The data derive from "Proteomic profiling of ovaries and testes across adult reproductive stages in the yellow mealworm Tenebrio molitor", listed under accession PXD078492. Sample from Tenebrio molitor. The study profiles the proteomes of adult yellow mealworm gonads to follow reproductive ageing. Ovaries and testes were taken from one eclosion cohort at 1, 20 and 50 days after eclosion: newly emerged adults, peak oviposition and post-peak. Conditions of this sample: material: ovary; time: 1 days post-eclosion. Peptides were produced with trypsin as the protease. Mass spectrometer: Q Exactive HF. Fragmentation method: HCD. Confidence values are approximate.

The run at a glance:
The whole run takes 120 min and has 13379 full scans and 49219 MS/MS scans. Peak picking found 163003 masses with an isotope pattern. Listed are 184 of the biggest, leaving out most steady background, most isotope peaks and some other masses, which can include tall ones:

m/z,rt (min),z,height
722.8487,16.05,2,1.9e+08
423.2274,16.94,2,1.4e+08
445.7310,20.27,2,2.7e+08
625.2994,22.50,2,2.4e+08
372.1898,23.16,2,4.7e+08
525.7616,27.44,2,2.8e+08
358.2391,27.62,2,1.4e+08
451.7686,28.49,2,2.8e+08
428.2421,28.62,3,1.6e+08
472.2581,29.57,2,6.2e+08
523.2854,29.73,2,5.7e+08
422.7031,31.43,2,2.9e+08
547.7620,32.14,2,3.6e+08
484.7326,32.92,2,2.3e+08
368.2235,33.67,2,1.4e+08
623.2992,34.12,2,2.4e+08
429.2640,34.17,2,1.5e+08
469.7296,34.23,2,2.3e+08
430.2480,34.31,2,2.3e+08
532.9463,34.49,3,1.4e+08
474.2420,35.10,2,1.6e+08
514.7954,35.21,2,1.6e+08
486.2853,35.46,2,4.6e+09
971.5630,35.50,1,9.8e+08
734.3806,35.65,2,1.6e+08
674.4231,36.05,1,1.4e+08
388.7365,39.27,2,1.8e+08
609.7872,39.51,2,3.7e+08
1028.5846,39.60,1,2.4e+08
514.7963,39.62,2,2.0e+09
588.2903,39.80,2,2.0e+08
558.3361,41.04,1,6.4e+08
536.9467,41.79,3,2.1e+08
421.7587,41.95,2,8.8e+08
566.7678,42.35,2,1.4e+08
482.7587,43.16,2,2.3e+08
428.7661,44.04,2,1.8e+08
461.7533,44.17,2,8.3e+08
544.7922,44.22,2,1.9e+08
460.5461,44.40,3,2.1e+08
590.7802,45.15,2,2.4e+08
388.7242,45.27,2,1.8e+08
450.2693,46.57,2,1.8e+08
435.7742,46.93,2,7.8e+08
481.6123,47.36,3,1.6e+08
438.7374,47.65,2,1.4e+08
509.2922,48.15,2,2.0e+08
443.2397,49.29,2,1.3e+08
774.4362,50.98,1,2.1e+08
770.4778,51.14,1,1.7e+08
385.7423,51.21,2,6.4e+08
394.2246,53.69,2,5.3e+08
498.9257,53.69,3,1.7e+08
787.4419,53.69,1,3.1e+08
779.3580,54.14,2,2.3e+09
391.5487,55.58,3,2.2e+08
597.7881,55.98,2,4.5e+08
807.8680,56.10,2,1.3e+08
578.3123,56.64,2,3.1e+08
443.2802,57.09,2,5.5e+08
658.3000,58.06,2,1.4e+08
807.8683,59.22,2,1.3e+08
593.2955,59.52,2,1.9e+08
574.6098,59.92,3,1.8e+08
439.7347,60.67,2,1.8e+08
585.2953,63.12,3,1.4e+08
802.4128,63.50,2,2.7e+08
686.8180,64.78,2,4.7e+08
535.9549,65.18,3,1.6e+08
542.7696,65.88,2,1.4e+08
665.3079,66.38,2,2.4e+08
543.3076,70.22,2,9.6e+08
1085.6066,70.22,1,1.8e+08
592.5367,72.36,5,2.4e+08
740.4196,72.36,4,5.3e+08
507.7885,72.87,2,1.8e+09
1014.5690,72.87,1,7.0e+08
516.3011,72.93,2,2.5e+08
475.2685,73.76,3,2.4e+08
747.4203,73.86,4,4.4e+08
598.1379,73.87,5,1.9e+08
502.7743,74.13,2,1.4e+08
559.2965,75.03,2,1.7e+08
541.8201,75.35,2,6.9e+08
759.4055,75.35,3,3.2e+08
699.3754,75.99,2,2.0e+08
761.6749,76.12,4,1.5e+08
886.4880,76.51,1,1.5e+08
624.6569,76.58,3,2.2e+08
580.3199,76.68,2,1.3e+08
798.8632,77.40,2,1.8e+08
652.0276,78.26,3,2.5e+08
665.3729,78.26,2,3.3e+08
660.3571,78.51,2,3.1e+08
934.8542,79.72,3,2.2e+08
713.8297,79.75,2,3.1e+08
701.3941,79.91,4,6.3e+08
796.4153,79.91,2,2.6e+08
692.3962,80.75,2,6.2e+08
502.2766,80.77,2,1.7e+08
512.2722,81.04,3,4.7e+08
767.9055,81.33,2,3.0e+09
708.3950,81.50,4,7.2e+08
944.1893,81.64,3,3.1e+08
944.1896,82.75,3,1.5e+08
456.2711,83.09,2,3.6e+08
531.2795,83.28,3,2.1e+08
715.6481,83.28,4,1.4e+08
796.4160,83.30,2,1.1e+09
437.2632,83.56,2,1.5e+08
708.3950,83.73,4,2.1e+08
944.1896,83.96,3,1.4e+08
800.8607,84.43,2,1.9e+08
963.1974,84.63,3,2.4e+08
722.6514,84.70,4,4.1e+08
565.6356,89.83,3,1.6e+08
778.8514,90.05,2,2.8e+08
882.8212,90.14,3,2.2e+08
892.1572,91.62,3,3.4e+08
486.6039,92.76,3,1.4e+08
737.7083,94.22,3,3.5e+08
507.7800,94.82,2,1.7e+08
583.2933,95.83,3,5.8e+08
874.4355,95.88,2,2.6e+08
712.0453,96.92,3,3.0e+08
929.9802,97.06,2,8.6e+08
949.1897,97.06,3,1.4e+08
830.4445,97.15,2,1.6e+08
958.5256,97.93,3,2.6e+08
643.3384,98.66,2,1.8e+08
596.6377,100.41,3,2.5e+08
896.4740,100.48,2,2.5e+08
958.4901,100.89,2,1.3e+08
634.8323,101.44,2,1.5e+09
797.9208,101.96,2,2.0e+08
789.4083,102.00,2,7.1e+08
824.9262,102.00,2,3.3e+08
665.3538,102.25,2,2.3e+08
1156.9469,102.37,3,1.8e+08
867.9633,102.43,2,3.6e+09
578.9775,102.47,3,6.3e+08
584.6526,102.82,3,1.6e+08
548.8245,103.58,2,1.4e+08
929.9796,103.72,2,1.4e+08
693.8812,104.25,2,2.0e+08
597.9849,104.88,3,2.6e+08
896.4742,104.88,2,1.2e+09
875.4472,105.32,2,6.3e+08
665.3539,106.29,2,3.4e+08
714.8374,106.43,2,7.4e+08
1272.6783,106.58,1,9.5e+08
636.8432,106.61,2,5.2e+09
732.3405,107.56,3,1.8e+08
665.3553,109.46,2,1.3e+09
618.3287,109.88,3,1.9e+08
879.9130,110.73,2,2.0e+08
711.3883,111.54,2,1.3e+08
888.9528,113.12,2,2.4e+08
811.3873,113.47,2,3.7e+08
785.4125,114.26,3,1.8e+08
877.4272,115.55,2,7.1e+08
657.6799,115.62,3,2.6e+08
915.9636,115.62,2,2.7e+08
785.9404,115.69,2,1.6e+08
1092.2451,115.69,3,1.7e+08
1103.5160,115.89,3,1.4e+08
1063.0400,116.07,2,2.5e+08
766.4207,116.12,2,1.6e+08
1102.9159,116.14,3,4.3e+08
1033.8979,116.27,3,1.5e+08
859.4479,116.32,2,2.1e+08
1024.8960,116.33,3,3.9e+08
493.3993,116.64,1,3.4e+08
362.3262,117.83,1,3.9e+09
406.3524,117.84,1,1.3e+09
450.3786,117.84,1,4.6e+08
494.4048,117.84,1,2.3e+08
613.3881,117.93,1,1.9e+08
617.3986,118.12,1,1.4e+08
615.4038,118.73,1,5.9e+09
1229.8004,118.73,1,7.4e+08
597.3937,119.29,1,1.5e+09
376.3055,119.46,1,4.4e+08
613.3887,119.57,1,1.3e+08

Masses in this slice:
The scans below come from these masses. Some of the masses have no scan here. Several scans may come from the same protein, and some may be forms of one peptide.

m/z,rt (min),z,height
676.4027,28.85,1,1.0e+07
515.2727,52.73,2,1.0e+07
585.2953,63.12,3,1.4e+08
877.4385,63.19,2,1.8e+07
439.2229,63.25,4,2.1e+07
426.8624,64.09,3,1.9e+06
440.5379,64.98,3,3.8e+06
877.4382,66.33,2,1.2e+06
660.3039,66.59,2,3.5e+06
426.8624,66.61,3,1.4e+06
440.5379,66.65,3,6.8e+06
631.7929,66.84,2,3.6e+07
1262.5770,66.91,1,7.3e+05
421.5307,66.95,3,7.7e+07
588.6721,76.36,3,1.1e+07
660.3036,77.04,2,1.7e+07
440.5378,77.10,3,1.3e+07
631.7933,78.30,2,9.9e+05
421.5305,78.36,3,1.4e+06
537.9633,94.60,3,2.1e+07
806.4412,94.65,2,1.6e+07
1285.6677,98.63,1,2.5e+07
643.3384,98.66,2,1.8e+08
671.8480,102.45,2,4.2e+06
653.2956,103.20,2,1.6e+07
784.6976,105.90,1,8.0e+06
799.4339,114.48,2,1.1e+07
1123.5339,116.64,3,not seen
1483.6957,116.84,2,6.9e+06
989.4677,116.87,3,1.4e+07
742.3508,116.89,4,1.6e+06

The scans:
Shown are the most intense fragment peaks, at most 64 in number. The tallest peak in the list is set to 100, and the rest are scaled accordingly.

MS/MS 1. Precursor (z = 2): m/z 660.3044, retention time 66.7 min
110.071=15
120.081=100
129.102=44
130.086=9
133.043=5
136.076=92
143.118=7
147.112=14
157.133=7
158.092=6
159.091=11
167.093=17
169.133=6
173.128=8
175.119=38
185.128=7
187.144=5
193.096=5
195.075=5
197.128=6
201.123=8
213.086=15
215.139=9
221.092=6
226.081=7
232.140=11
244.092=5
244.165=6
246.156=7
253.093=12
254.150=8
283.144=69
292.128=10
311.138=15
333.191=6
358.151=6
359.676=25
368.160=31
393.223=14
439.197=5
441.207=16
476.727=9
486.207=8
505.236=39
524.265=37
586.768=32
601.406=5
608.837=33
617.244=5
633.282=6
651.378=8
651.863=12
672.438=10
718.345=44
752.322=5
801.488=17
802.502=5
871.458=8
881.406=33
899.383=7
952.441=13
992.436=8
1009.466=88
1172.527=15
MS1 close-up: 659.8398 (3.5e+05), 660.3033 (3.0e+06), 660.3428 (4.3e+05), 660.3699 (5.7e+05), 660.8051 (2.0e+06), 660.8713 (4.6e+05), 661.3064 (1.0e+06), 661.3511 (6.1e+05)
Peak labels:
| m/z | ion |
|---|---|
| 175.12 | y(1) |
| 246.16 | y(2) |
| 393.22 | y(3) |
| 524.27 | y(4) |
| 718.35 | y(5) |
| 359.68 | y(5)^2 |
| 881.41 | y(6) |
| 441.21 | y(6)^2 |
| 952.44 | y(7) |
| 476.73 | y(7)^2 |
| 1009.47 | y(8) |
| 505.24 | y(8)^2 |
| 1172.53 | y(9) |
| 586.77 | y(9)^2 |
| 311.14 | b(2) |
| 368.16 | b(3) |
| 439.20 | b(4) |
| 158.09 | y(1)-NH3 |
| 992.44 | y(8)-NH3 |
| 283.14 | a(2) |
| 193.10 | internal-YG-CO |
| 221.09 | internal-YG |
| 292.13 | internal-YGA |
| 358.15 | internal-YH[Carbamidomethyl] |
| 486.21 | internal-GAYH[Carbamidomethyl] |
| 110.07 | immonium H |
| 120.08 | immonium F |
| 136.08 | immonium Y |
Proposed sequence: FYGAYH[Carbamidomethyl]MFAR [probable, 90%]
Protein: Uncharacterized protein (GEV33_014427, A0A8J6H608)

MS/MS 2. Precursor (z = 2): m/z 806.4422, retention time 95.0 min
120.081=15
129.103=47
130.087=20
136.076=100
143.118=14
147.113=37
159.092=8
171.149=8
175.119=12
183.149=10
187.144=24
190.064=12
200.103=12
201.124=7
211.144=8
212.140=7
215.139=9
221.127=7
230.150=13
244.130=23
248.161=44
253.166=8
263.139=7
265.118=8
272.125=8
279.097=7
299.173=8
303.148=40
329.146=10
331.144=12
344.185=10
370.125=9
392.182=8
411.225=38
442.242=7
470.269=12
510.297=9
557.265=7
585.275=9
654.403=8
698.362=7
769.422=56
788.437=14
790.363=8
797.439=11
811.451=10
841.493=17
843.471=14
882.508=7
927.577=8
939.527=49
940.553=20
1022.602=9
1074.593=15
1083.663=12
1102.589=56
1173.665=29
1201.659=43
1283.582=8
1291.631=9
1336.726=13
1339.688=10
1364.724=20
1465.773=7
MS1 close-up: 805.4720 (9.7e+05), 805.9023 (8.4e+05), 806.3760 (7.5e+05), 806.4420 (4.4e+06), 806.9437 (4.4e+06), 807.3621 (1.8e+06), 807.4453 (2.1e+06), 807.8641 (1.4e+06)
Peak labels:
| m/z | ion |
|---|---|
| 147.11 | y(1) |
| 248.16 | y(2) |
| 411.23 | y(3) |
| 510.30 | y(4) |
| 843.47 | y(7) |
| 442.24 | b(3) |
| 769.42 | b(6) |
| 882.51 | b(7) |
| 939.53 | b(8) |
| 470.27 | b(8)^2 |
| 1102.59 | b(9) |
| 1201.66 | b(10) |
| 1364.72 | b(11) |
| 1465.77 | b(12) |
| 129.10 | y(1)-H2O |
| 130.09 | y(1)-NH3 |
| 230.15 | y(2)-H2O |
| 253.17 | b(2)-NH3 |
| 1074.59 | a(9) |
| 1173.67 | a(10) |
| 1336.73 | a(11) |
| 797.44 | precursor-H2O^2 |
| 244.13 | internal-D[Carbamidomethyl]V-CO |
| 263.14 | internal-YV |
| 265.12 | internal-YT |
| 272.13 | internal-D[Carbamidomethyl]V |
| 136.08 | immonium Y |
Proposed sequence: IRD[Carbamidomethyl]VIDLGYVYTK [likely, 70%]
Protein: Uncharacterized protein (GEV33_014427, A0A8J6H608), if the peptide is right

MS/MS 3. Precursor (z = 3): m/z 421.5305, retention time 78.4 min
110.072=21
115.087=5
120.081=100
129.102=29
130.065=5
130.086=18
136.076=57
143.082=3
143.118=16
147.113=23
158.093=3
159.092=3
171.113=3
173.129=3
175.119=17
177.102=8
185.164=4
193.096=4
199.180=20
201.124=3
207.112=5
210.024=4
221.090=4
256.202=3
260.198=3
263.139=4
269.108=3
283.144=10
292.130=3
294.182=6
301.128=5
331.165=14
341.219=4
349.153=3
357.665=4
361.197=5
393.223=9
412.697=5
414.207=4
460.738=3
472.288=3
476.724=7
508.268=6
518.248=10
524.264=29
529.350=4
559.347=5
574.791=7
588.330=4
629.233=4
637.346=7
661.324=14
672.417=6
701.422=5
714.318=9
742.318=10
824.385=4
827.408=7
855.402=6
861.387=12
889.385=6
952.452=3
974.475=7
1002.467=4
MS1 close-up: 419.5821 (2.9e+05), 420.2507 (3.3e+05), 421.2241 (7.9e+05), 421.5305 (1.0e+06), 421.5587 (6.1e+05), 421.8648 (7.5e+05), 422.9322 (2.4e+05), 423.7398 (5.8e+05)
Relative to scan 1, the neutral mass is about 57.02 Da lighter. Shared peaks include that scan's y(1), y(3) and y(4). Shifted by that mass, divided by the ion's charge: that scan's y(5) to 661.32, y(5)^2 to 331.17, y(6) to 824.39, y(6)^2 to 412.70, y(8) to 952.45.
Peak labels:
| m/z | ion |
|---|---|
| 175.12 | y(1) |
| 393.22 | y(3) |
| 524.26 | y(4) |
| 661.32 | y(5) |
| 331.17 | y(5)^2 |
| 824.39 | y(6) |
| 412.70 | y(6)^2 |
| 952.45 | y(8) |
| 476.72 | y(8)^2 |
| 158.09 | y(1)-NH3 |
| 283.14 | a(2) |
| 193.10 | internal-YG-CO |
| 221.09 | internal-YG |
| 269.11 | internal-HM |
| 292.13 | internal-YGA |
| 301.13 | internal-YH |
| 110.07 | immonium H |
| 120.08 | immonium F |
| 136.08 | immonium Y |
Proposed sequence: FYGAYHMFAR [confident, 99%]
Protein: Uncharacterized protein (GEV33_014427, A0A8J6H608)

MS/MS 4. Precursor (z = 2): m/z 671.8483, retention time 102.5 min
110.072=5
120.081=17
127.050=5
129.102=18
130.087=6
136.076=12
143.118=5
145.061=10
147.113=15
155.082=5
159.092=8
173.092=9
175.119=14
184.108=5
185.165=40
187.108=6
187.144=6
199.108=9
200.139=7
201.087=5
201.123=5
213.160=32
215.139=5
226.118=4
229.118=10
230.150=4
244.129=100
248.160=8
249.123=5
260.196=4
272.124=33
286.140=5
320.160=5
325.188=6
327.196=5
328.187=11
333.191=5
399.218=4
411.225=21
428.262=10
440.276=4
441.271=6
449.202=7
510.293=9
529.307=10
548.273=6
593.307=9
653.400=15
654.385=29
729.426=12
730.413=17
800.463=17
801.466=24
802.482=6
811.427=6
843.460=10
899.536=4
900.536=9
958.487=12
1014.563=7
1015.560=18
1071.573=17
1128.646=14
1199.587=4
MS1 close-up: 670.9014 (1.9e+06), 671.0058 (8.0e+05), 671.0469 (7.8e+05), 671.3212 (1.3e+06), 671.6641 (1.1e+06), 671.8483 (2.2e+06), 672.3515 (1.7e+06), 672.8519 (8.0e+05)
Peak labels:
| m/z | ion |
|---|---|
| 147.11 | y(1) |
| 248.16 | y(2) |
| 411.23 | y(3) |
| 510.29 | y(4) |
| 843.46 | y(7) |
| 958.49 | y(8) |
| 1071.57 | y(9) |
| 272.12 | b(2) |
| 129.10 | y(1)-H2O |
| 130.09 | y(1)-NH3 |
| 230.15 | y(2)-H2O |
| 145.06 | a(1) |
| 244.13 | a(2) |
| 286.14 | internal-DLG |
| 320.16 | internal-GYV |
| 328.19 | internal-VID |
| 441.27 | internal-VIDL |
| 449.20 | internal-DLGY |
| 136.08 | immonium Y |
Proposed sequence: [Carbamidomethyl]-DVIDLGYVYTK [possible, 55%]; or D[Carbamidomethyl]VIDLGYVYTK [unlikely, 15%]
Protein: Uncharacterized protein (GEV33_014427, A0A8J6H608), if the peptide is right

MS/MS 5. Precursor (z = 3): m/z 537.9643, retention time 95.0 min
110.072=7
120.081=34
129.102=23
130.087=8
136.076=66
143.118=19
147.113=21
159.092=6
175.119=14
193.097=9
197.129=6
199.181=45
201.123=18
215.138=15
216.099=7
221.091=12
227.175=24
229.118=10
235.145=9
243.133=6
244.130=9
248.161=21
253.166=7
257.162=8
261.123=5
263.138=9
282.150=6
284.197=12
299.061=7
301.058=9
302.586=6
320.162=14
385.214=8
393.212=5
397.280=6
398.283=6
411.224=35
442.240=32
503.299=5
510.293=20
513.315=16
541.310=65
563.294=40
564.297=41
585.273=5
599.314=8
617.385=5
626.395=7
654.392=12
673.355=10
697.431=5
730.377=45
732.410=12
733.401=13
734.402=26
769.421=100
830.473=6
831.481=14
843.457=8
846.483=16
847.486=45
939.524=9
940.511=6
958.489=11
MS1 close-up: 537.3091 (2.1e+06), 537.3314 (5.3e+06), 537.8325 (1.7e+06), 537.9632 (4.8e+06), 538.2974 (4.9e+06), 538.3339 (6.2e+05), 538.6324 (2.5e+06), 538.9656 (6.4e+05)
Peak labels:
| m/z | ion |
|---|---|
| 147.11 | y(1) |
| 248.16 | y(2) |
| 411.22 | y(3) |
| 510.29 | y(4) |
| 673.36 | y(5) |
| 730.38 | y(6) |
| 843.46 | y(7) |
| 958.49 | y(8) |
| 442.24 | b(3) |
| 541.31 | b(4) |
| 654.39 | b(5) |
| 769.42 | b(6) |
| 385.21 | b(6)^2 |
| 939.52 | b(8) |
| 129.10 | y(1)-H2O |
| 130.09 | y(1)-NH3 |
| 393.21 | y(3)-H2O |
| 253.17 | b(2)-NH3 |
| 513.32 | a(4) |
| 626.40 | a(5) |
| 193.10 | internal-GY-CO |
| 201.12 | internal-ID-CO |
| 221.09 | internal-GY |
| 229.12 | internal-ID |
| 235.15 | internal-YV-CO |
| 263.14 | internal-YV |
| 320.16 | internal-GYV |
| 136.08 | immonium Y |
Proposed sequence: IRD[Carbamidomethyl]VIDLGYVYTK [possible, 50%]; or [Carbamidomethyl]-IRDVIDLGYVYTK [unlikely, 20%]
Protein: Uncharacterized protein (GEV33_014427, A0A8J6H608), if the peptide is right

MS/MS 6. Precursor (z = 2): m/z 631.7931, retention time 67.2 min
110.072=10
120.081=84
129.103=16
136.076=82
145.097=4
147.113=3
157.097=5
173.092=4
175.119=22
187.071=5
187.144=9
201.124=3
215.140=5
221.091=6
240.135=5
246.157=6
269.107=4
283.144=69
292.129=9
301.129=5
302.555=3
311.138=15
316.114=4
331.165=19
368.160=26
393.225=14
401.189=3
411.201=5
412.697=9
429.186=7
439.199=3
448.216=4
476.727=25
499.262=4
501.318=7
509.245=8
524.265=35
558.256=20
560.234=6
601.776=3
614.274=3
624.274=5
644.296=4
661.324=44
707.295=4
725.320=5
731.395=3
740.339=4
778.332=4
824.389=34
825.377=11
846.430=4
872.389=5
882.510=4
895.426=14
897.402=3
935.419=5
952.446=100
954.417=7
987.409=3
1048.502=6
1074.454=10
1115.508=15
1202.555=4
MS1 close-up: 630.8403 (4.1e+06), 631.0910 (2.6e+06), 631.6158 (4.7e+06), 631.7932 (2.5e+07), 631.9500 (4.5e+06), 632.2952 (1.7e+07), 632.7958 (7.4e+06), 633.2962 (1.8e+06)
The same neutral mass as scan 3, in a different charge state, but 11 min earlier. The peaks in common include scan 3's y(3), y(4), y(5), y(5)^2, y(6), y(6)^2, y(8) and y(8)^2.
Peak labels:
| m/z | ion |
|---|---|
| 175.12 | y(1) |
| 246.16 | y(2) |
| 393.23 | y(3) |
| 524.27 | y(4) |
| 661.32 | y(5) |
| 331.17 | y(5)^2 |
| 824.39 | y(6) |
| 412.70 | y(6)^2 |
| 895.43 | y(7) |
| 448.22 | y(7)^2 |
| 952.45 | y(8) |
| 476.73 | y(8)^2 |
| 1115.51 | y(9) |
| 558.26 | y(9)^2 |
| 311.14 | b(2) |
| 368.16 | b(3) |
| 439.20 | b(4) |
| 644.30 | y(5)-NH3 |
| 935.42 | y(8)-NH3 |
| 283.14 | a(2) |
| 411.20 | a(4) |
| 221.09 | internal-YG |
| 269.11 | internal-HM |
| 292.13 | internal-YGA |
| 301.13 | internal-YH |
| 429.19 | internal-GAYH |
| 110.07 | immonium H |
| 120.08 | immonium F |
| 136.08 | immonium Y |
Proposed sequence: FYGAYHMFAR [confident, 99%]
Protein: Uncharacterized protein (GEV33_014427, A0A8J6H608)

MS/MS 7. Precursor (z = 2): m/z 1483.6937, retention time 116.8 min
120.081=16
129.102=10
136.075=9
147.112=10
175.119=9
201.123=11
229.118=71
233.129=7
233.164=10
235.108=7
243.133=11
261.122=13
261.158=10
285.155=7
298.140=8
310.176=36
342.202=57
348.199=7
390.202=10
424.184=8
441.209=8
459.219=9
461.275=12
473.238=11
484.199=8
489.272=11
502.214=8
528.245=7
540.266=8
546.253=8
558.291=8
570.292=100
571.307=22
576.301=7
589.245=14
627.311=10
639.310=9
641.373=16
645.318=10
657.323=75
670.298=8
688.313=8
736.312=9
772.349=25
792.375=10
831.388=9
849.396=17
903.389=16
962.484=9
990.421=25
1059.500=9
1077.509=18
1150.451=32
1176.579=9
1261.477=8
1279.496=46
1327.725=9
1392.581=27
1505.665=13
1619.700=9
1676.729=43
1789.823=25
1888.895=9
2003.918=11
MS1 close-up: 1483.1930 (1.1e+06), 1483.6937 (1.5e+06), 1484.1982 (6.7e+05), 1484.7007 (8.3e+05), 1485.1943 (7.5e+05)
Peak labels:
| m/z | ion |
|---|---|
| 147.11 | y(1) |
| 310.18 | y(2) |
| 473.24 | y(3) |
| 570.29 | y(4) |
| 657.32 | y(5) |
| 772.35 | y(6) |
| 903.39 | y(7) |
| 990.42 | y(8) |
| 1150.45 | y(9) |
| 1279.50 | y(10) |
| 1392.58 | y(11) |
| 1505.67 | y(12) |
| 1619.70 | y(13) |
| 1676.73 | y(14) |
| 1789.82 | y(15) |
| 1888.90 | y(16) |
| 2003.92 | y(17) |
| 229.12 | b(2) |
| 342.20 | b(3) |
| 489.27 | b(4) |
| 576.30 | b(5) |
| 792.38 | b(7) |
| 849.40 | b(8) |
| 962.48 | b(9) |
| 1077.51 | b(10) |
| 1176.58 | b(11) |
| 129.10 | y(1)-H2O |
| 639.31 | y(5)-H2O |
| 1261.48 | y(10)-H2O |
| 558.29 | b(5)-H2O |
| 645.32 | b(6)-H2O |
| 831.39 | b(8)-H2O |
| 1059.50 | b(10)-H2O |
| 201.12 | a(2) |
| 461.28 | a(4) |
| 233.13 | internal-PY-CO |
| 233.16 | internal-LF-CO |
| 235.11 | internal-FS |
| 243.13 | internal-EL |
| 261.12 | internal-PY |
| 261.16 | internal-LF |
| 285.16 | internal-LGN |
| 390.20 | internal-ELF |
| 424.18 | internal-PYY |
| 120.08 | immonium F |
| 136.08 | immonium Y |
Proposed sequence: VELFSSEGLDVLGNLIEC[Carbamidomethyl]SMDSPYYK picked at isotope +1 [confident, 99%]
Protein: Uncharacterized protein (GEV33_014427, A0A8J6H608)

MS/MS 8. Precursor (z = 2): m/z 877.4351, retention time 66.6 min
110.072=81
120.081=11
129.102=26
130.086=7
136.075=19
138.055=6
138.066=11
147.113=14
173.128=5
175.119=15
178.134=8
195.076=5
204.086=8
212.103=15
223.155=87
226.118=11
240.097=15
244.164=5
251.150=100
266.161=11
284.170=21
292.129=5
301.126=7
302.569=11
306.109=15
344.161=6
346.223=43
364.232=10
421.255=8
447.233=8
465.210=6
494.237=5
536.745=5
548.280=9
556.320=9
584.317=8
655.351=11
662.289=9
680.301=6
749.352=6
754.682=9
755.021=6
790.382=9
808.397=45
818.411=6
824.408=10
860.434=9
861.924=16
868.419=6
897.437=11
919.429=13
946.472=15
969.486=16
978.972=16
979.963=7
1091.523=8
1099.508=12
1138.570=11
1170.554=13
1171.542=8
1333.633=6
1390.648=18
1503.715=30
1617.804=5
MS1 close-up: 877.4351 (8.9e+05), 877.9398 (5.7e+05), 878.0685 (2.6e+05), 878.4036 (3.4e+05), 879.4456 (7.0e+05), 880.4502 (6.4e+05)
Peak labels:
| m/z | ion |
|---|---|
| 147.11 | y(1) |
| 284.17 | y(2) |
| 447.23 | y(3) |
| 548.28 | y(4) |
| 808.40 | y(6) |
| 1099.51 | y(8) |
| 1170.55 | y(9) |
| 1333.63 | y(10) |
| 1390.65 | y(11) |
| 1503.72 | y(12) |
| 251.15 | b(2) |
| 364.23 | b(3) |
| 421.26 | b(4) |
| 584.32 | b(5) |
| 655.35 | b(6) |
| 818.41 | b(7) |
| 946.47 | b(8) |
| 129.10 | y(1)-H2O |
| 130.09 | y(1)-NH3 |
| 266.16 | y(2)-H2O |
| 790.38 | y(6)-H2O |
| 919.43 | y(7)-NH3 |
| 346.22 | b(3)-H2O |
| 223.16 | a(2) |
| 556.32 | a(5) |
| 868.42 | precursor-H2O^2 |
| 226.12 | internal-QP |
| 292.13 | internal-YQ |
| 301.13 | internal-YH |
| 662.29 | internal-PYTYH |
| 110.07 | immonium H |
| 136.08 | immonium Y |
Proposed sequence: HLLGYAYQPYTYHK [confident, 99%]
Protein: Uncharacterized protein (GEV33_014427, A0A8J6H608)

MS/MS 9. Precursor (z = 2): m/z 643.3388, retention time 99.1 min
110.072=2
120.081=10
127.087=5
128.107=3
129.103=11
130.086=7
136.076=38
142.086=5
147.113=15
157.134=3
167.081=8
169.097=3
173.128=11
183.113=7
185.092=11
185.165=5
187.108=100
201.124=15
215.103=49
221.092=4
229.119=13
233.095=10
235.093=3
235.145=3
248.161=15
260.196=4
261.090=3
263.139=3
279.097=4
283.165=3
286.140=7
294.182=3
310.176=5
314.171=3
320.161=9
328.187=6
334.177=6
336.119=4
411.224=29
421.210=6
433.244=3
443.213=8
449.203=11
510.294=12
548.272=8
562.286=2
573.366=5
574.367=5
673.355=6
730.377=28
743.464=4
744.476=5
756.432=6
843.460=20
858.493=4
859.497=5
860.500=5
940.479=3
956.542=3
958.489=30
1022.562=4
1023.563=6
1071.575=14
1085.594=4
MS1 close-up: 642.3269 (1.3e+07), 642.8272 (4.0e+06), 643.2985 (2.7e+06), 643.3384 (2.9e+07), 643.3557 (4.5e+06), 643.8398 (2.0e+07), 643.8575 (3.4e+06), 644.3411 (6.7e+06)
Peak labels:
| m/z | ion |
|---|---|
| 147.11 | y(1) |
| 248.16 | y(2) |
| 411.22 | y(3) |
| 510.29 | y(4) |
| 673.36 | y(5) |
| 730.38 | y(6) |
| 843.46 | y(7) |
| 958.49 | y(8) |
| 1071.58 | y(9) |
| 215.10 | b(2) |
| 328.19 | b(3) |
| 443.21 | b(4) |
| 129.10 | y(1)-H2O |
| 130.09 | y(1)-NH3 |
| 940.48 | y(8)-H2O |
| 310.18 | b(3)-H2O |
| 187.11 | a(2) |
| 201.12 | internal-ID-CO |
| 221.09 | internal-GY |
| 229.12 | internal-ID |
| 235.15 | internal-YV-CO |
| 263.14 | internal-YV |
| 286.14 | internal-DLG |
| 320.16 | internal-GYV |
| 334.18 | internal-LGY |
| 433.24 | internal-LGYV |
| 449.20 | internal-DLGY |
| 136.08 | immonium Y |
Proposed sequence: DVIDLGYVYTK [confident, 99%]
Protein: Uncharacterized protein (GEV33_014427, A0A8J6H608)

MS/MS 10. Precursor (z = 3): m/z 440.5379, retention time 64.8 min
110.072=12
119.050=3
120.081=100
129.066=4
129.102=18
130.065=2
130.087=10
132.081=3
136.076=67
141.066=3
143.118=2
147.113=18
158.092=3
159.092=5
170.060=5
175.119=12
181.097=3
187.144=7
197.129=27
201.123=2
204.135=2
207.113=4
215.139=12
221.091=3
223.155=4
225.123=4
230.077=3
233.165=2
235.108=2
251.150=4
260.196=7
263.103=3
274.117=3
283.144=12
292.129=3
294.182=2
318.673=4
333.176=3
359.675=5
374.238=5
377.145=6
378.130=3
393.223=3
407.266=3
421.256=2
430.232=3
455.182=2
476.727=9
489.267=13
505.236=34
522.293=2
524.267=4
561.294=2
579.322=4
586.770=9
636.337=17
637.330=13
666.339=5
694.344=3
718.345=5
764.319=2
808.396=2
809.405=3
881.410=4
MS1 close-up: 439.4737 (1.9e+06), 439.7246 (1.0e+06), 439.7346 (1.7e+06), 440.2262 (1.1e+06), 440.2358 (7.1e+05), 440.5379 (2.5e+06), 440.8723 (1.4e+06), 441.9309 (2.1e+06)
The same neutral mass as scan 1, at another charge, but 2 min earlier. Recurring here: that scan's y(3), y(4), y(5), y(5)^2, y(6), y(7)^2, y(8)^2 and y(9)^2.
Peak labels:
| m/z | ion |
|---|---|
| 175.12 | y(1) |
| 393.22 | y(3) |
| 524.27 | y(4) |
| 718.35 | y(5) |
| 359.68 | y(5)^2 |
| 881.41 | y(6) |
| 476.73 | y(7)^2 |
| 505.24 | y(8)^2 |
| 586.77 | y(9)^2 |
| 158.09 | y(1)-NH3 |
| 283.14 | a(2) |
| 129.07 | internal-GA |
| 207.11 | internal-AY-CO |
| 221.09 | internal-YG |
| 235.11 | internal-AY |
| 292.13 | internal-YGA |
| 110.07 | immonium H |
| 120.08 | immonium F |
| 136.08 | immonium Y |
Proposed sequence: FYGAYH[Carbamidomethyl]MFAR [likely, 75%]
Protein: Uncharacterized protein (GEV33_014427, A0A8J6H608), if the peptide is right

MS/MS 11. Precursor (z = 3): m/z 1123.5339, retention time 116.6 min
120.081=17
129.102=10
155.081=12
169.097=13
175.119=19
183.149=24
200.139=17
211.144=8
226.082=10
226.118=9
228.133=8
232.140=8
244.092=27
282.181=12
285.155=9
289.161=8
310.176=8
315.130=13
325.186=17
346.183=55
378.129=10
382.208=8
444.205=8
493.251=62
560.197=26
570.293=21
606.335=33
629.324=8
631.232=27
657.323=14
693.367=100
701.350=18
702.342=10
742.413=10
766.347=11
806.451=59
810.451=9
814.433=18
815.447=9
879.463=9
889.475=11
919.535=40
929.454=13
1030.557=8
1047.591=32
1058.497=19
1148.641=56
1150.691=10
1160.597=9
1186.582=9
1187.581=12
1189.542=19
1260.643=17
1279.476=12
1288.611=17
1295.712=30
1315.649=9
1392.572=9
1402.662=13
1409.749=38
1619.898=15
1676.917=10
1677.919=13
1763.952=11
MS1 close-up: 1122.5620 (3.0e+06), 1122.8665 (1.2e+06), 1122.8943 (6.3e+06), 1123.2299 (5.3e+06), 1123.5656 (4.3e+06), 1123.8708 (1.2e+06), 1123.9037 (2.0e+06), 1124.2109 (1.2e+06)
Peak labels:
| m/z | ion |
|---|---|
| 310.18 | y(2) |
| 570.29 | y(4) |
| 657.32 | y(5) |
| 1392.57 | y(11) |
| 629.32 | b(6) |
| 742.41 | b(7) |
| 889.48 | b(8) |
| 129.10 | y(1)-H2O |
| 120.08 | immonium F |
Proposed sequence: SGQKVELFSSEGLDVLGN[Deamidated]LIEC[Carbamidomethyl]SMDSPYYK picked at isotope +2 [likely, 75%]; or SGQKVELFSSEGLDVLGNLIEC[Carbamidomethyl]SMDSPYYK picked at isotope +3 [unlikely, 10%]
Protein: Uncharacterized protein (GEV33_014427, A0A8J6H608)

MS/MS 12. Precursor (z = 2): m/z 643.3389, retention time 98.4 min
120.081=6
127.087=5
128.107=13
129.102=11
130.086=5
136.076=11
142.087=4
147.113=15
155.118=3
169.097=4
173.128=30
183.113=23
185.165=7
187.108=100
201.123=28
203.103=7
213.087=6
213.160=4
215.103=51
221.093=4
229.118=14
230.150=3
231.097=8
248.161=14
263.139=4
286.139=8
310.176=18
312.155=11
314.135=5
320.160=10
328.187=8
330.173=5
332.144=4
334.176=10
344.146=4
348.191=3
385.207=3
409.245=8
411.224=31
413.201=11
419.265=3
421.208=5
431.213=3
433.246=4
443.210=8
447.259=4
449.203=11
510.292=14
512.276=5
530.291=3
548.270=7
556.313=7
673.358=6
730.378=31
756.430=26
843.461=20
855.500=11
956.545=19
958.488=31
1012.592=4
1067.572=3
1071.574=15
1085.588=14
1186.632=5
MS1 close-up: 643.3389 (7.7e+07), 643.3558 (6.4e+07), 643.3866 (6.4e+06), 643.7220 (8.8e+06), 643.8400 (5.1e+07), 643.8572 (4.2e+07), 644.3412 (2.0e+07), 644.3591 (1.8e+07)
Same precursor as scan 9. The peaks in common include that scan's y(2), y(3), y(4), y(5), y(6), y(7), y(8) and y(9).
Peak labels:
| m/z | ion |
|---|---|
| 147.11 | y(1) |
| 248.16 | y(2) |
| 411.22 | y(3) |
| 510.29 | y(4) |
| 673.36 | y(5) |
| 730.38 | y(6) |
| 843.46 | y(7) |
| 958.49 | y(8) |
| 1071.57 | y(9) |
| 215.10 | b(2) |
| 328.19 | b(3) |
| 443.21 | b(4) |
| 129.10 | y(1)-H2O |
| 130.09 | y(1)-NH3 |
| 230.15 | y(2)-H2O |
| 310.18 | b(3)-H2O |
| 187.11 | a(2) |
| 185.17 | internal-VI-CO |
| 213.16 | internal-VI |
| 221.09 | internal-GY |
| 229.12 | internal-ID |
| 263.14 | internal-YV |
| 286.14 | internal-DLG |
| 320.16 | internal-GYV |
| 334.18 | internal-LGY |
| 433.25 | internal-LGYV |
| 449.20 | internal-DLGY |
| 136.08 | immonium Y |
Proposed sequence: DVIDLGYVYTK [confident, 99%]
Protein: Uncharacterized protein (GEV33_014427, A0A8J6H608)
Probably mixed in: VTETVLSFVYK (2+, m/z 643.36): b(2) 201.12, y(3) 409.25, b(4) 431.21, y(4) 556.31, y(6) 756.43, y(7) 855.50, y(8) 956.55, y(9) 1085.59, y(10) 1186.63

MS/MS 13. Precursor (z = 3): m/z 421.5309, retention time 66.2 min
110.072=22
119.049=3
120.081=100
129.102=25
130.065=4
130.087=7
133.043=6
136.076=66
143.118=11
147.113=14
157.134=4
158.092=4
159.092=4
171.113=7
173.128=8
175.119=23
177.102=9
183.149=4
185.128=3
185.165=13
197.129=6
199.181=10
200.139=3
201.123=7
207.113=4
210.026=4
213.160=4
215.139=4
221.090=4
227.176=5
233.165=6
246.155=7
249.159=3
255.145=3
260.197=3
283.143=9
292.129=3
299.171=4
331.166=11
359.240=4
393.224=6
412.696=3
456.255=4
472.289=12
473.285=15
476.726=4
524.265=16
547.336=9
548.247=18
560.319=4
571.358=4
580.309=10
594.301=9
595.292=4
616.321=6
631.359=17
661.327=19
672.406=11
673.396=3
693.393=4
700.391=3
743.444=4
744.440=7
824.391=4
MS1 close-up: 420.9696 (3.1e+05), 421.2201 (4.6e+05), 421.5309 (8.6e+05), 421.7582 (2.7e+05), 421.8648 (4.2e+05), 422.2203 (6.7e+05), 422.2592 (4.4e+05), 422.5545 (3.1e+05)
The same neutral mass as scan 6, in a different charge state. Recurring here: that scan's y(2), y(3), y(4), y(5), y(5)^2, y(6), y(6)^2 and y(8)^2.
Peak labels:
| m/z | ion |
|---|---|
| 175.12 | y(1) |
| 246.16 | y(2) |
| 393.22 | y(3) |
| 524.27 | y(4) |
| 661.33 | y(5) |
| 331.17 | y(5)^2 |
| 824.39 | y(6) |
| 412.70 | y(6)^2 |
| 476.73 | y(8)^2 |
| 158.09 | y(1)-NH3 |
| 283.14 | a(2) |
| 292.13 | internal-YGA |
| 110.07 | immonium H |
| 120.08 | immonium F |
| 136.08 | immonium Y |
Proposed sequence: FYGAYHMFAR [confident, 99%]
Protein: Uncharacterized protein (GEV33_014427, A0A8J6H608)

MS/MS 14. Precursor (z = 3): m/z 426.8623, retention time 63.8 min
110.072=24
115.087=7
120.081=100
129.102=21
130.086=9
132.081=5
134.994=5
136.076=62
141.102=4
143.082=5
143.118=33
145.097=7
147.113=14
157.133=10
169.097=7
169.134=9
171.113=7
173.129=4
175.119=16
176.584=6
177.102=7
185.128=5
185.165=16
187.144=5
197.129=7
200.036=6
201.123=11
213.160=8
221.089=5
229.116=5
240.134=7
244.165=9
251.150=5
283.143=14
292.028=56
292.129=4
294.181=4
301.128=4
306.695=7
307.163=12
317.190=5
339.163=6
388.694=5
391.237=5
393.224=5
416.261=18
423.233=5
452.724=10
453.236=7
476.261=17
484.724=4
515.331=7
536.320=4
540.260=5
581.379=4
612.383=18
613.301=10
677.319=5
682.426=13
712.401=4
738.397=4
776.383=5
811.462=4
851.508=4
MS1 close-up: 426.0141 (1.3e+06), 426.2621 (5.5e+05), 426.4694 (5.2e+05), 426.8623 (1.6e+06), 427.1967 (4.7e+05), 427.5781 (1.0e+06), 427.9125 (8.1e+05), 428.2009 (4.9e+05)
Relative to scan 6, the neutral mass is about 15.99 Da heavier. The peaks in common include that scan's y(1) and y(3). Shifted by that mass, divided by the ion's charge: that scan's y(4) to 540.26, y(5) to 677.32, y(5)^2 to 339.16, y(8)^2 to 484.72.
Peak labels:
| m/z | ion |
|---|---|
| 175.12 | y(1) |
| 393.22 | y(3) |
| 540.26 | y(4) |
| 677.32 | y(5) |
| 339.16 | y(5)^2 |
| 484.72 | y(8)^2 |
| 476.26 | y(4)-CH4SO |
| 307.16 | y(5)-CH4SO^2 |
| 776.38 | y(6)-CH4SO |
| 452.72 | y(8)-CH4SO^2 |
| 283.14 | a(2) |
| 292.13 | internal-YGA |
| 110.07 | immonium H |
| 120.08 | immonium F |
| 136.08 | immonium Y |
Proposed sequence: FYGAYHM[Oxidation]FAR [probable, 95%]
Protein: Uncharacterized protein (GEV33_014427, A0A8J6H608)
Probably mixed in: VLAAAPAAPVVAAR (3+, m/z 426.26): b(2) 213.16, y(3) 317.19, y(4) 416.26, y(5) 515.33, y(6) 612.38, y(9) 851.51

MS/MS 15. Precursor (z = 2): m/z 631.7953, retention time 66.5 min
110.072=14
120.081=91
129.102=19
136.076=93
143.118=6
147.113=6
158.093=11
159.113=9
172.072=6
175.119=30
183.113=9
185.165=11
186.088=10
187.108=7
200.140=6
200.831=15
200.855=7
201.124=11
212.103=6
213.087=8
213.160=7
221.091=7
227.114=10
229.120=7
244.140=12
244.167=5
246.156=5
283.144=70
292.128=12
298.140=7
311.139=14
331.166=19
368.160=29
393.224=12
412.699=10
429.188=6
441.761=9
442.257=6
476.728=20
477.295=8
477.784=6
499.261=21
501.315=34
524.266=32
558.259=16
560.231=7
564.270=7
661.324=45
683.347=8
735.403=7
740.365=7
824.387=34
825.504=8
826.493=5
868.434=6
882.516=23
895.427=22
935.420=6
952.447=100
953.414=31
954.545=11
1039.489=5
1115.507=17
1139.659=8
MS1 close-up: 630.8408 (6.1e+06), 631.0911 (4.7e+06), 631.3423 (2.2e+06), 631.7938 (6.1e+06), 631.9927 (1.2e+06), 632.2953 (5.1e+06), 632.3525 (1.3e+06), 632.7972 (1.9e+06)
The same precursor as scan 6. Recurring here: scan 6's y(5)^2, y(6), y(6)^2, y(7), y(8), y(8)^2, y(9) and y(9)^2.
Peak labels:
| m/z | ion |
|---|---|
| 175.12 | y(1) |
| 246.16 | y(2) |
| 393.22 | y(3) |
| 524.27 | y(4) |
| 661.32 | y(5) |
| 331.17 | y(5)^2 |
| 824.39 | y(6) |
| 412.70 | y(6)^2 |
| 895.43 | y(7) |
| 952.45 | y(8) |
| 476.73 | y(8)^2 |
| 1115.51 | y(9) |
| 558.26 | y(9)^2 |
| 311.14 | b(2) |
| 368.16 | b(3) |
| 158.09 | y(1)-NH3 |
| 935.42 | y(8)-NH3 |
| 283.14 | a(2) |
| 221.09 | internal-YG |
| 292.13 | internal-YGA |
| 429.19 | internal-GAYH |
| 110.07 | immonium H |
| 120.08 | immonium F |
| 136.08 | immonium Y |
Proposed sequence: FYGAYHMFAR [confident, 99%]
Protein: Uncharacterized protein (GEV33_014427, A0A8J6H608)

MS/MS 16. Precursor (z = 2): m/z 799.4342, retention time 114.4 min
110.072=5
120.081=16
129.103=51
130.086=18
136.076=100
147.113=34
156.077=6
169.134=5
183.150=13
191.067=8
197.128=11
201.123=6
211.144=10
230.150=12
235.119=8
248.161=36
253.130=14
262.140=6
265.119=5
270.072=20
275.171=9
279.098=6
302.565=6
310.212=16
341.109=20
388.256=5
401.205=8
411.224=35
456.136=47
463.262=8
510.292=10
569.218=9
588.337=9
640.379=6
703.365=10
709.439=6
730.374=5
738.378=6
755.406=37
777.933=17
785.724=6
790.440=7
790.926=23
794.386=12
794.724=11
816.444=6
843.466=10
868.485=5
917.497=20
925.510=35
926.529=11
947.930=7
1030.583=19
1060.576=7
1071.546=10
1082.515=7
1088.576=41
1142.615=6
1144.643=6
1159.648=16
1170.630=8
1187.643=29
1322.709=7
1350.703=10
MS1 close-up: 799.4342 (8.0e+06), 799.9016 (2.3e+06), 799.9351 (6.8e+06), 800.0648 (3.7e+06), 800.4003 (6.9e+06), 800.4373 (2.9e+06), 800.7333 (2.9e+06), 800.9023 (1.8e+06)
Peak labels:
| m/z | ion |
|---|---|
| 147.11 | y(1) |
| 248.16 | y(2) |
| 411.22 | y(3) |
| 510.29 | y(4) |
| 730.37 | y(6) |
| 843.47 | y(7) |
| 1170.63 | y(10) |
| 640.38 | b(5) |
| 755.41 | b(6) |
| 868.49 | b(7) |
| 925.51 | b(8) |
| 463.26 | b(8)^2 |
| 1088.58 | b(9) |
| 1187.64 | b(10) |
| 1350.70 | b(11) |
| 130.09 | y(1)-NH3 |
| 230.15 | y(2)-H2O |
| 738.38 | b(6)-NH3 |
| 1071.55 | b(9)-NH3 |
| 129.10 | a(1) |
| 1060.58 | a(9) |
| 1159.65 | a(10) |
| 1322.71 | a(11) |
| 790.93 | precursor-NH3^2 |
| 265.12 | internal-YT |
| 136.08 | immonium Y |
Proposed sequence: [Carbamyl]-IRDVIDLGYVYTK [possible, 50%]
Protein: Uncharacterized protein (GEV33_014427, A0A8J6H608), if the peptide is right

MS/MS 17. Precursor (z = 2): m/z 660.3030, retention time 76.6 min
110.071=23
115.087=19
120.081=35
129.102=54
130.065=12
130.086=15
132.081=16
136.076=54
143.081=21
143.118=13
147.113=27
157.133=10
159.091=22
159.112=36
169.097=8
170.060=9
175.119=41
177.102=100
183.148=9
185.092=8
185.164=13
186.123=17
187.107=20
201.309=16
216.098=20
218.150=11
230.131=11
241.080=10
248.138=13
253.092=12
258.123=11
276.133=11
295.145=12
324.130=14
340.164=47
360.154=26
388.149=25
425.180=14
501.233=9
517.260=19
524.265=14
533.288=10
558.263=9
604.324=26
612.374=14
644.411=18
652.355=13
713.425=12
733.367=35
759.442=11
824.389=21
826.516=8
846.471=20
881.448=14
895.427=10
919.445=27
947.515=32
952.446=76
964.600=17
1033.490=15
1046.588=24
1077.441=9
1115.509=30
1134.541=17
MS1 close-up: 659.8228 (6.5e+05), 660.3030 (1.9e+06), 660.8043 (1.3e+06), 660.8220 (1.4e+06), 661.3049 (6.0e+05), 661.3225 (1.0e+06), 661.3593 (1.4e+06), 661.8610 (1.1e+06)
Compared with scan 15, this peptide measures about 57.02 Da heavier. Shared peaks include that scan's y(1), y(4), y(6), y(7), y(8), y(9) and y(9)^2. Shifted by that mass: scan 15's b(3) to 425.18.
Peak labels:
| m/z | ion |
|---|---|
| 175.12 | y(1) |
| 524.27 | y(4) |
| 824.39 | y(6) |
| 895.43 | y(7) |
| 952.45 | y(8) |
| 1115.51 | y(9) |
| 558.26 | y(9)^2 |
| 425.18 | b(3) |
| 177.10 | a(1) |
| 340.16 | a(2) |
| 110.07 | immonium H |
| 120.08 | immonium F |
| 136.08 | immonium Y |
Proposed sequence: [Carbamidomethyl]-FYGAYHMFAR [probable, 85%]
Protein: Uncharacterized protein (GEV33_014427, A0A8J6H608)

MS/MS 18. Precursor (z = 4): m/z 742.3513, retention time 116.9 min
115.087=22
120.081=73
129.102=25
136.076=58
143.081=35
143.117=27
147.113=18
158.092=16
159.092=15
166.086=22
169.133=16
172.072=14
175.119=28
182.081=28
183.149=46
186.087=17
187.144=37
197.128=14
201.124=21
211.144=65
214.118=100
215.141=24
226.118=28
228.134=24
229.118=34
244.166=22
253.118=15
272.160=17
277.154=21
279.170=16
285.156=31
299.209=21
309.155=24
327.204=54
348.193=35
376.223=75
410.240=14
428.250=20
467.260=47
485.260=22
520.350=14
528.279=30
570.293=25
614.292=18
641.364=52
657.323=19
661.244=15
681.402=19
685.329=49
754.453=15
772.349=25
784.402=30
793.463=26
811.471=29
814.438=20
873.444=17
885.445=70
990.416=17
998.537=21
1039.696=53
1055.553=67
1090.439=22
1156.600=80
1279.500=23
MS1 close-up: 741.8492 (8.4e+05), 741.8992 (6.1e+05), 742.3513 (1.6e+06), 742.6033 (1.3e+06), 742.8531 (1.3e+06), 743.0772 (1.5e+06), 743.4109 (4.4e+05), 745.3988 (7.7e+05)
Peak labels:
| m/z | ion |
|---|---|
| 147.11 | y(1) |
| 570.29 | y(4) |
| 657.32 | y(5) |
| 772.35 | y(6) |
| 990.42 | y(8) |
| 1279.50 | y(10) |
| 229.12 | b(2) |
| 129.10 | y(1)-H2O |
| 201.12 | a(2) |
| 120.08 | immonium F |
| 136.08 | immonium Y |
Proposed sequence: VELFSSEGLDVLGNLIEC[Carbamidomethyl]SMDSPYYK picked at isotope +1 [probable, 85%]
Protein: Uncharacterized protein (GEV33_014427, A0A8J6H608)

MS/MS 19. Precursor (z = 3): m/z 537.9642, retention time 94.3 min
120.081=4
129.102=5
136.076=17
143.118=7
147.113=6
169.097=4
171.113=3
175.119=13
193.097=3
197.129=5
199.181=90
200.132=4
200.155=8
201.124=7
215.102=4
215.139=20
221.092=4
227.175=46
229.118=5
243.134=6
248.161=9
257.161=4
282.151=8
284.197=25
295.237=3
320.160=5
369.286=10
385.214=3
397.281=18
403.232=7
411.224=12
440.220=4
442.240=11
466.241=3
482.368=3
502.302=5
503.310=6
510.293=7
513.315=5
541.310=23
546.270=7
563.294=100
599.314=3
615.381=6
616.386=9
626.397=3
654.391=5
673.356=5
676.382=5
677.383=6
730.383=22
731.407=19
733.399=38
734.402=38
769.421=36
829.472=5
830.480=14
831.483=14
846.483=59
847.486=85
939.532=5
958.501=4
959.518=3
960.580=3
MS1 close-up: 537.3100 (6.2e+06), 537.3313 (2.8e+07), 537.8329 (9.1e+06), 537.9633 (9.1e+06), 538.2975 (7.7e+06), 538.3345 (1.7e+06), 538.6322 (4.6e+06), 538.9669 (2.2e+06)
Compared with scan 12, this peptide measures about 326.21 Da heavier. The peaks in common include that scan's y(1), y(2), y(3), y(4), y(5) and y(6). Shifted by that mass: scan 12's b(2) to 541.31 (b(4) here), b(3) to 654.39 (b(5) here), b(4) to 769.42 (b(6) here).
Peak labels:
| m/z | ion |
|---|---|
| 147.11 | y(1) |
| 248.16 | y(2) |
| 411.22 | y(3) |
| 510.29 | y(4) |
| 673.36 | y(5) |
| 730.38 | y(6) |
| 171.11 | b(1) |
| 442.24 | b(3) |
| 541.31 | b(4) |
| 654.39 | b(5) |
| 769.42 | b(6) |
| 385.21 | b(6)^2 |
| 939.53 | b(8) |
| 129.10 | y(1)-H2O |
| 143.12 | a(1) |
| 513.32 | a(4) |
| 626.40 | a(5) |
| 320.16 | internal-GYV |
| 136.08 | immonium Y |
Proposed sequence: [Carbamidomethyl]-IRDVIDLGYVYTK [possible, 55%]; or IRD[Carbamidomethyl]VIDLGYVYTK [unlikely, 20%]
Protein: Uncharacterized protein (GEV33_014427, A0A8J6H608), if the peptide is right

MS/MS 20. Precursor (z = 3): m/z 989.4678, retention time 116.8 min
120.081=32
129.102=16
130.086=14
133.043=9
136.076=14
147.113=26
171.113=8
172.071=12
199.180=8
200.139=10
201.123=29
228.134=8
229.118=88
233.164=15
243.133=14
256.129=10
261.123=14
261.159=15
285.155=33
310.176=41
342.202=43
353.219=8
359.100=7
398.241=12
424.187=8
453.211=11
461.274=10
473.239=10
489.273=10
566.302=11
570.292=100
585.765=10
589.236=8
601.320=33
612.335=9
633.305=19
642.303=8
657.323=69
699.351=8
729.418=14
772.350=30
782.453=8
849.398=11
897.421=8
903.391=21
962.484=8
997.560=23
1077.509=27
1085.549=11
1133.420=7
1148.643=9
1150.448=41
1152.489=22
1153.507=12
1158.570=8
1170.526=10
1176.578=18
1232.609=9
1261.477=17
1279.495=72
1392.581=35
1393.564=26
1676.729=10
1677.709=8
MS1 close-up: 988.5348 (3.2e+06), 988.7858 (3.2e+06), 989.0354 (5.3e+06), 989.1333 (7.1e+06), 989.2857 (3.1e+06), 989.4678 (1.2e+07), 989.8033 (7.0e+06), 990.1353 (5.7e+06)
Peak labels:
| m/z | ion |
|---|---|
| 147.11 | y(1) |
| 310.18 | y(2) |
| 473.24 | y(3) |
| 570.29 | y(4) |
| 657.32 | y(5) |
| 772.35 | y(6) |
| 903.39 | y(7) |
| 1150.45 | y(9) |
| 1279.50 | y(10) |
| 1392.58 | y(11) |
| 1676.73 | y(14) |
| 229.12 | b(2) |
| 342.20 | b(3) |
| 489.27 | b(4) |
| 849.40 | b(8) |
| 962.48 | b(9) |
| 1077.51 | b(10) |
| 1176.58 | b(11) |
| 129.10 | y(1)-H2O |
| 130.09 | y(1)-NH3 |
| 1133.42 | y(9)-NH3 |
| 1261.48 | y(10)-H2O |
| 1158.57 | b(11)-H2O |
| 201.12 | a(2) |
| 461.27 | a(4) |
| 171.11 | internal-GL |
| 172.07 | internal-GN |
| 200.14 | internal-NL-CO |
| 228.13 | internal-NL |
| 233.16 | internal-LF-CO |
| 243.13 | internal-EL |
| 261.12 | internal-PY |
| 261.16 | internal-LF |
| 285.16 | internal-LGN |
| 398.24 | internal-LGNL |
| 424.19 | internal-PYY |
| 120.08 | immonium F |
| 133.04 | immonium C(cam) |
| 136.08 | immonium Y |
Proposed sequence: VELFSSEGLDVLGNLIEC[Carbamidomethyl]SMDSPYYK picked at isotope +1 [confident, 98%]
Protein: Uncharacterized protein (GEV33_014427, A0A8J6H608)

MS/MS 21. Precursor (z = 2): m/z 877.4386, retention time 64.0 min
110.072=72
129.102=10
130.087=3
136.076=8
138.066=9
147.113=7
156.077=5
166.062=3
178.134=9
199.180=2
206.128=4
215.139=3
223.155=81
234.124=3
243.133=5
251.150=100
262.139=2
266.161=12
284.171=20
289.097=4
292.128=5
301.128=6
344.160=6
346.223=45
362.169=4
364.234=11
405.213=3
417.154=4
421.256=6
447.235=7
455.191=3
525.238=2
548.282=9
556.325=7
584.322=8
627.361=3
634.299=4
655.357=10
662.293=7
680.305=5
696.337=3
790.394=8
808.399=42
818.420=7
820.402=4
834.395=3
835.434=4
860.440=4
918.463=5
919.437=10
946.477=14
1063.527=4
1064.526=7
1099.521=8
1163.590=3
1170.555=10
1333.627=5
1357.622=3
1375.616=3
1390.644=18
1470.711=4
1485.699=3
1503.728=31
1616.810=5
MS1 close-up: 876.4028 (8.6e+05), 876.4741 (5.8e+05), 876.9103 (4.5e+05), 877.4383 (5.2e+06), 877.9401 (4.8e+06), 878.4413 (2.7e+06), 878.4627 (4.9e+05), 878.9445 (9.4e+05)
Same precursor as scan 8, but 3 min earlier. Recurring here: that scan's y(3), y(4), y(6), y(8), y(9), y(10), y(11) and y(12).
Peak labels:
| m/z | ion |
|---|---|
| 147.11 | y(1) |
| 284.17 | y(2) |
| 447.24 | y(3) |
| 548.28 | y(4) |
| 808.40 | y(6) |
| 1099.52 | y(8) |
| 1170.56 | y(9) |
| 1333.63 | y(10) |
| 1390.64 | y(11) |
| 1503.73 | y(12) |
| 1616.81 | y(13) |
| 251.15 | b(2) |
| 364.23 | b(3) |
| 421.26 | b(4) |
| 584.32 | b(5) |
| 655.36 | b(6) |
| 818.42 | b(7) |
| 946.48 | b(8) |
| 1470.71 | b(12) |
| 129.10 | y(1)-H2O |
| 130.09 | y(1)-NH3 |
| 266.16 | y(2)-H2O |
| 790.39 | y(6)-H2O |
| 919.44 | y(7)-NH3 |
| 346.22 | b(3)-H2O |
| 223.16 | a(2) |
| 556.33 | a(5) |
| 627.36 | a(6) |
| 292.13 | internal-YQ |
| 301.13 | internal-YH |
| 344.16 | internal-PYT-H2O |
| 362.17 | internal-PYT |
| 405.21 | internal-LGYA |
| 455.19 | internal-GYAY |
| 525.24 | internal-PYTY |
| 662.29 | internal-PYTYH |
| 110.07 | immonium H |
| 136.08 | immonium Y |
Proposed sequence: HLLGYAYQPYTYHK [confident, 99%]
Protein: Uncharacterized protein (GEV33_014427, A0A8J6H608)

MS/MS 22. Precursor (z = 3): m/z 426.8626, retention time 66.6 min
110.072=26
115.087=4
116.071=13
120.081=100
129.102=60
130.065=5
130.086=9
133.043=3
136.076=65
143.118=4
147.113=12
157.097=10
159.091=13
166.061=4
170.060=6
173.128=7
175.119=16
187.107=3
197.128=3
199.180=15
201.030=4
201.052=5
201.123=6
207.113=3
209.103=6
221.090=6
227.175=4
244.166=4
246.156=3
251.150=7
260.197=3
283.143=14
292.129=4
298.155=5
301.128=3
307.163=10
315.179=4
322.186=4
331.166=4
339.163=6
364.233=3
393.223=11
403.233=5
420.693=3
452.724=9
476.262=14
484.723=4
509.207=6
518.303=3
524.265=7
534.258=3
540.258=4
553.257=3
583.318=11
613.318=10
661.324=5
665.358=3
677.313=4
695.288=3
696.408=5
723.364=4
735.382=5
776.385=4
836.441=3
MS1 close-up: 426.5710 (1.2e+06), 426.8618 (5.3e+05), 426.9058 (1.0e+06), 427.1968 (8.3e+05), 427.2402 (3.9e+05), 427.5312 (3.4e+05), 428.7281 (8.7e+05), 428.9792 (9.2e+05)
The same precursor as scan 14, but 3 min later. Shared peaks include that scan's y(1), y(3), y(4), y(5), y(5)^2 and y(8)^2.
Peak labels:
| m/z | ion |
|---|---|
| 175.12 | y(1) |
| 246.16 | y(2) |
| 393.22 | y(3) |
| 540.26 | y(4) |
| 677.31 | y(5) |
| 339.16 | y(5)^2 |
| 420.69 | y(6)^2 |
| 484.72 | y(8)^2 |
| 476.26 | y(4)-CH4SO |
| 613.32 | y(5)-CH4SO |
| 307.16 | y(5)-CH4SO^2 |
| 776.39 | y(6)-CH4SO |
| 452.72 | y(8)-CH4SO^2 |
| 283.14 | a(2) |
| 221.09 | internal-YG |
| 292.13 | internal-YGA |
| 301.13 | internal-YH |
| 110.07 | immonium H |
| 120.08 | immonium F |
| 136.08 | immonium Y |
Proposed sequence: FYGAYHM[Oxidation]FAR [probable, 90%]; or FYGAYH[Oxidation]MFAR [unlikely, 10%]
Protein: Uncharacterized protein (GEV33_014427, A0A8J6H608)

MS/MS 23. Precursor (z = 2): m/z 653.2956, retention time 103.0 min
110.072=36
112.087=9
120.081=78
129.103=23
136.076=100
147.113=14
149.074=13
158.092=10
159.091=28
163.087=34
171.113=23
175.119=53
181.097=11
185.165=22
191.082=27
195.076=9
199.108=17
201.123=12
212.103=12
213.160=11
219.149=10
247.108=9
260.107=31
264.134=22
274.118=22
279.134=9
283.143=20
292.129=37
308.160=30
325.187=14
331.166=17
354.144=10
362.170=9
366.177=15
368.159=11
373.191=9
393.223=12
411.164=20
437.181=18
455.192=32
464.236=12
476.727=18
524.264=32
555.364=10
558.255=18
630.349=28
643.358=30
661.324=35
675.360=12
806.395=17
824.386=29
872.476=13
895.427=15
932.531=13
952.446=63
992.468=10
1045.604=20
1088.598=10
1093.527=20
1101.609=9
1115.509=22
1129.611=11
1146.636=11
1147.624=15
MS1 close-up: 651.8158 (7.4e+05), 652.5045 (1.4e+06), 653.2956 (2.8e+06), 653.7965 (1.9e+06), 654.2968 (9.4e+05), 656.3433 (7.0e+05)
Relative to scan 17, the neutral mass is about 14.01 Da lighter. Recurring here: scan 17's y(1), y(4), y(6), y(7), y(8), y(9) and y(9)^2. Moved by the same mass: that scan's b(3) to 411.16.
Peak labels:
| m/z | ion |
|---|---|
| 175.12 | y(1) |
| 393.22 | y(3) |
| 524.26 | y(4) |
| 661.32 | y(5) |
| 331.17 | y(5)^2 |
| 824.39 | y(6) |
| 895.43 | y(7) |
| 952.45 | y(8) |
| 476.73 | y(8)^2 |
| 1115.51 | y(9) |
| 558.26 | y(9)^2 |
| 191.08 | b(1) |
| 354.14 | b(2) |
| 411.16 | b(3) |
| 158.09 | y(1)-NH3 |
| 163.09 | a(1) |
| 292.13 | internal-YGA |
| 455.19 | internal-YGAY |
| 110.07 | immonium H |
| 112.09 | immonium R-NH3 |
| 120.08 | immonium F |
| 136.08 | immonium Y |
Proposed sequence: [Carbamyl]-FYGAYHMFAR [probable, 90%]
Protein: Uncharacterized protein (GEV33_014427, A0A8J6H608)

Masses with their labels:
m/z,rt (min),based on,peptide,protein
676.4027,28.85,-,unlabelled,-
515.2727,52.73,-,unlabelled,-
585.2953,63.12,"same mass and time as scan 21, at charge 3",HLLGYAYQPYTYHK,Uncharacterized protein (A0A8J6H608)
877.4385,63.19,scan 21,HLLGYAYQPYTYHK,Uncharacterized protein (A0A8J6H608)
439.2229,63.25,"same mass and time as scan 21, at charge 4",HLLGYAYQPYTYHK,Uncharacterized protein (A0A8J6H608)
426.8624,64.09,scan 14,FYGAYHM[Oxidation]FAR,Uncharacterized protein (A0A8J6H608)
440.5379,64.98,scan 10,FYGAYH[Carbamidomethyl]MFAR (uncertain),"Uncharacterized protein (A0A8J6H608), if the peptide is right"
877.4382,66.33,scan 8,HLLGYAYQPYTYHK,Uncharacterized protein (A0A8J6H608)
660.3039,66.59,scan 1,FYGAYH[Carbamidomethyl]MFAR,Uncharacterized protein (A0A8J6H608)
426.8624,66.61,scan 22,FYGAYHM[Oxidation]FAR (site uncertain),Uncharacterized protein (A0A8J6H608)
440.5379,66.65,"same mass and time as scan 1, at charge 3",FYGAYH[Carbamidomethyl]MFAR,Uncharacterized protein (A0A8J6H608)
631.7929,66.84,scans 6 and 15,FYGAYHMFAR,Uncharacterized protein (A0A8J6H608)
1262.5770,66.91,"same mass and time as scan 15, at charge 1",FYGAYHMFAR,Uncharacterized protein (A0A8J6H608)
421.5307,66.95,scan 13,FYGAYHMFAR,Uncharacterized protein (A0A8J6H608)
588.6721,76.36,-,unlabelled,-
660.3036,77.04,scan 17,[Carbamidomethyl]-FYGAYHMFAR,Uncharacterized protein (A0A8J6H608)
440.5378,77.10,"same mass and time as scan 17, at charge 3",[Carbamidomethyl]-FYGAYHMFAR,Uncharacterized protein (A0A8J6H608)
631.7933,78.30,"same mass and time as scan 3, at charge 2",FYGAYHMFAR,Uncharacterized protein (A0A8J6H608)
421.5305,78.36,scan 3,FYGAYHMFAR,Uncharacterized protein (A0A8J6H608)
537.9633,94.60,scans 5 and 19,[Carbamidomethyl]-IRDVIDLGYVYTK (uncertain),"Uncharacterized protein (A0A8J6H608), if the peptide is right"
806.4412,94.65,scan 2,IRD[Carbamidomethyl]VIDLGYVYTK (uncertain),"Uncharacterized protein (A0A8J6H608), if the peptide is right"
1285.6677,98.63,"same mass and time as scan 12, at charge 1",DVIDLGYVYTK,Uncharacterized protein (A0A8J6H608)
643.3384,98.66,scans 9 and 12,DVIDLGYVYTK,Uncharacterized protein (A0A8J6H608)
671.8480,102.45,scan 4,[Carbamidomethyl]-DVIDLGYVYTK (uncertain),"Uncharacterized protein (A0A8J6H608), if the peptide is right"
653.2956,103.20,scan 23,[Carbamyl]-FYGAYHMFAR,Uncharacterized protein (A0A8J6H608)
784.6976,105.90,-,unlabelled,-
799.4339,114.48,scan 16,[Carbamyl]-IRDVIDLGYVYTK (only a guess),"Uncharacterized protein (A0A8J6H608), if the peptide is right"
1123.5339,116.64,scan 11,SGQKVELFSSEGLDVLGN[Deamidated]LIEC[Carbamidomethyl]SMDSPYYK picked at isotope +2 (uncertain),Uncharacterized protein (A0A8J6H608)
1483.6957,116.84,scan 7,VELFSSEGLDVLGNLIEC[Carbamidomethyl]SMDSPYYK picked at isotope +1,Uncharacterized protein (A0A8J6H608)
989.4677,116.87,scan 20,VELFSSEGLDVLGNLIEC[Carbamidomethyl]SMDSPYYK picked at isotope +1,Uncharacterized protein (A0A8J6H608)
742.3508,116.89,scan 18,VELFSSEGLDVLGNLIEC[Carbamidomethyl]SMDSPYYK picked at isotope +1,Uncharacterized protein (A0A8J6H608)

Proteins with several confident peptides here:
- Scans 1, 3, 6, 7, 8, 9, 11, 12, 13, 14, 15, 17, 18, 20, 21, 22 and 23: 5 peptides of Uncharacterized protein (GEV33_014427, A0A8J6H608). These scans cover residues 339-403 of its 915 residues. Scans 2, 4, 5, 10, 16 and 19 may belong here too.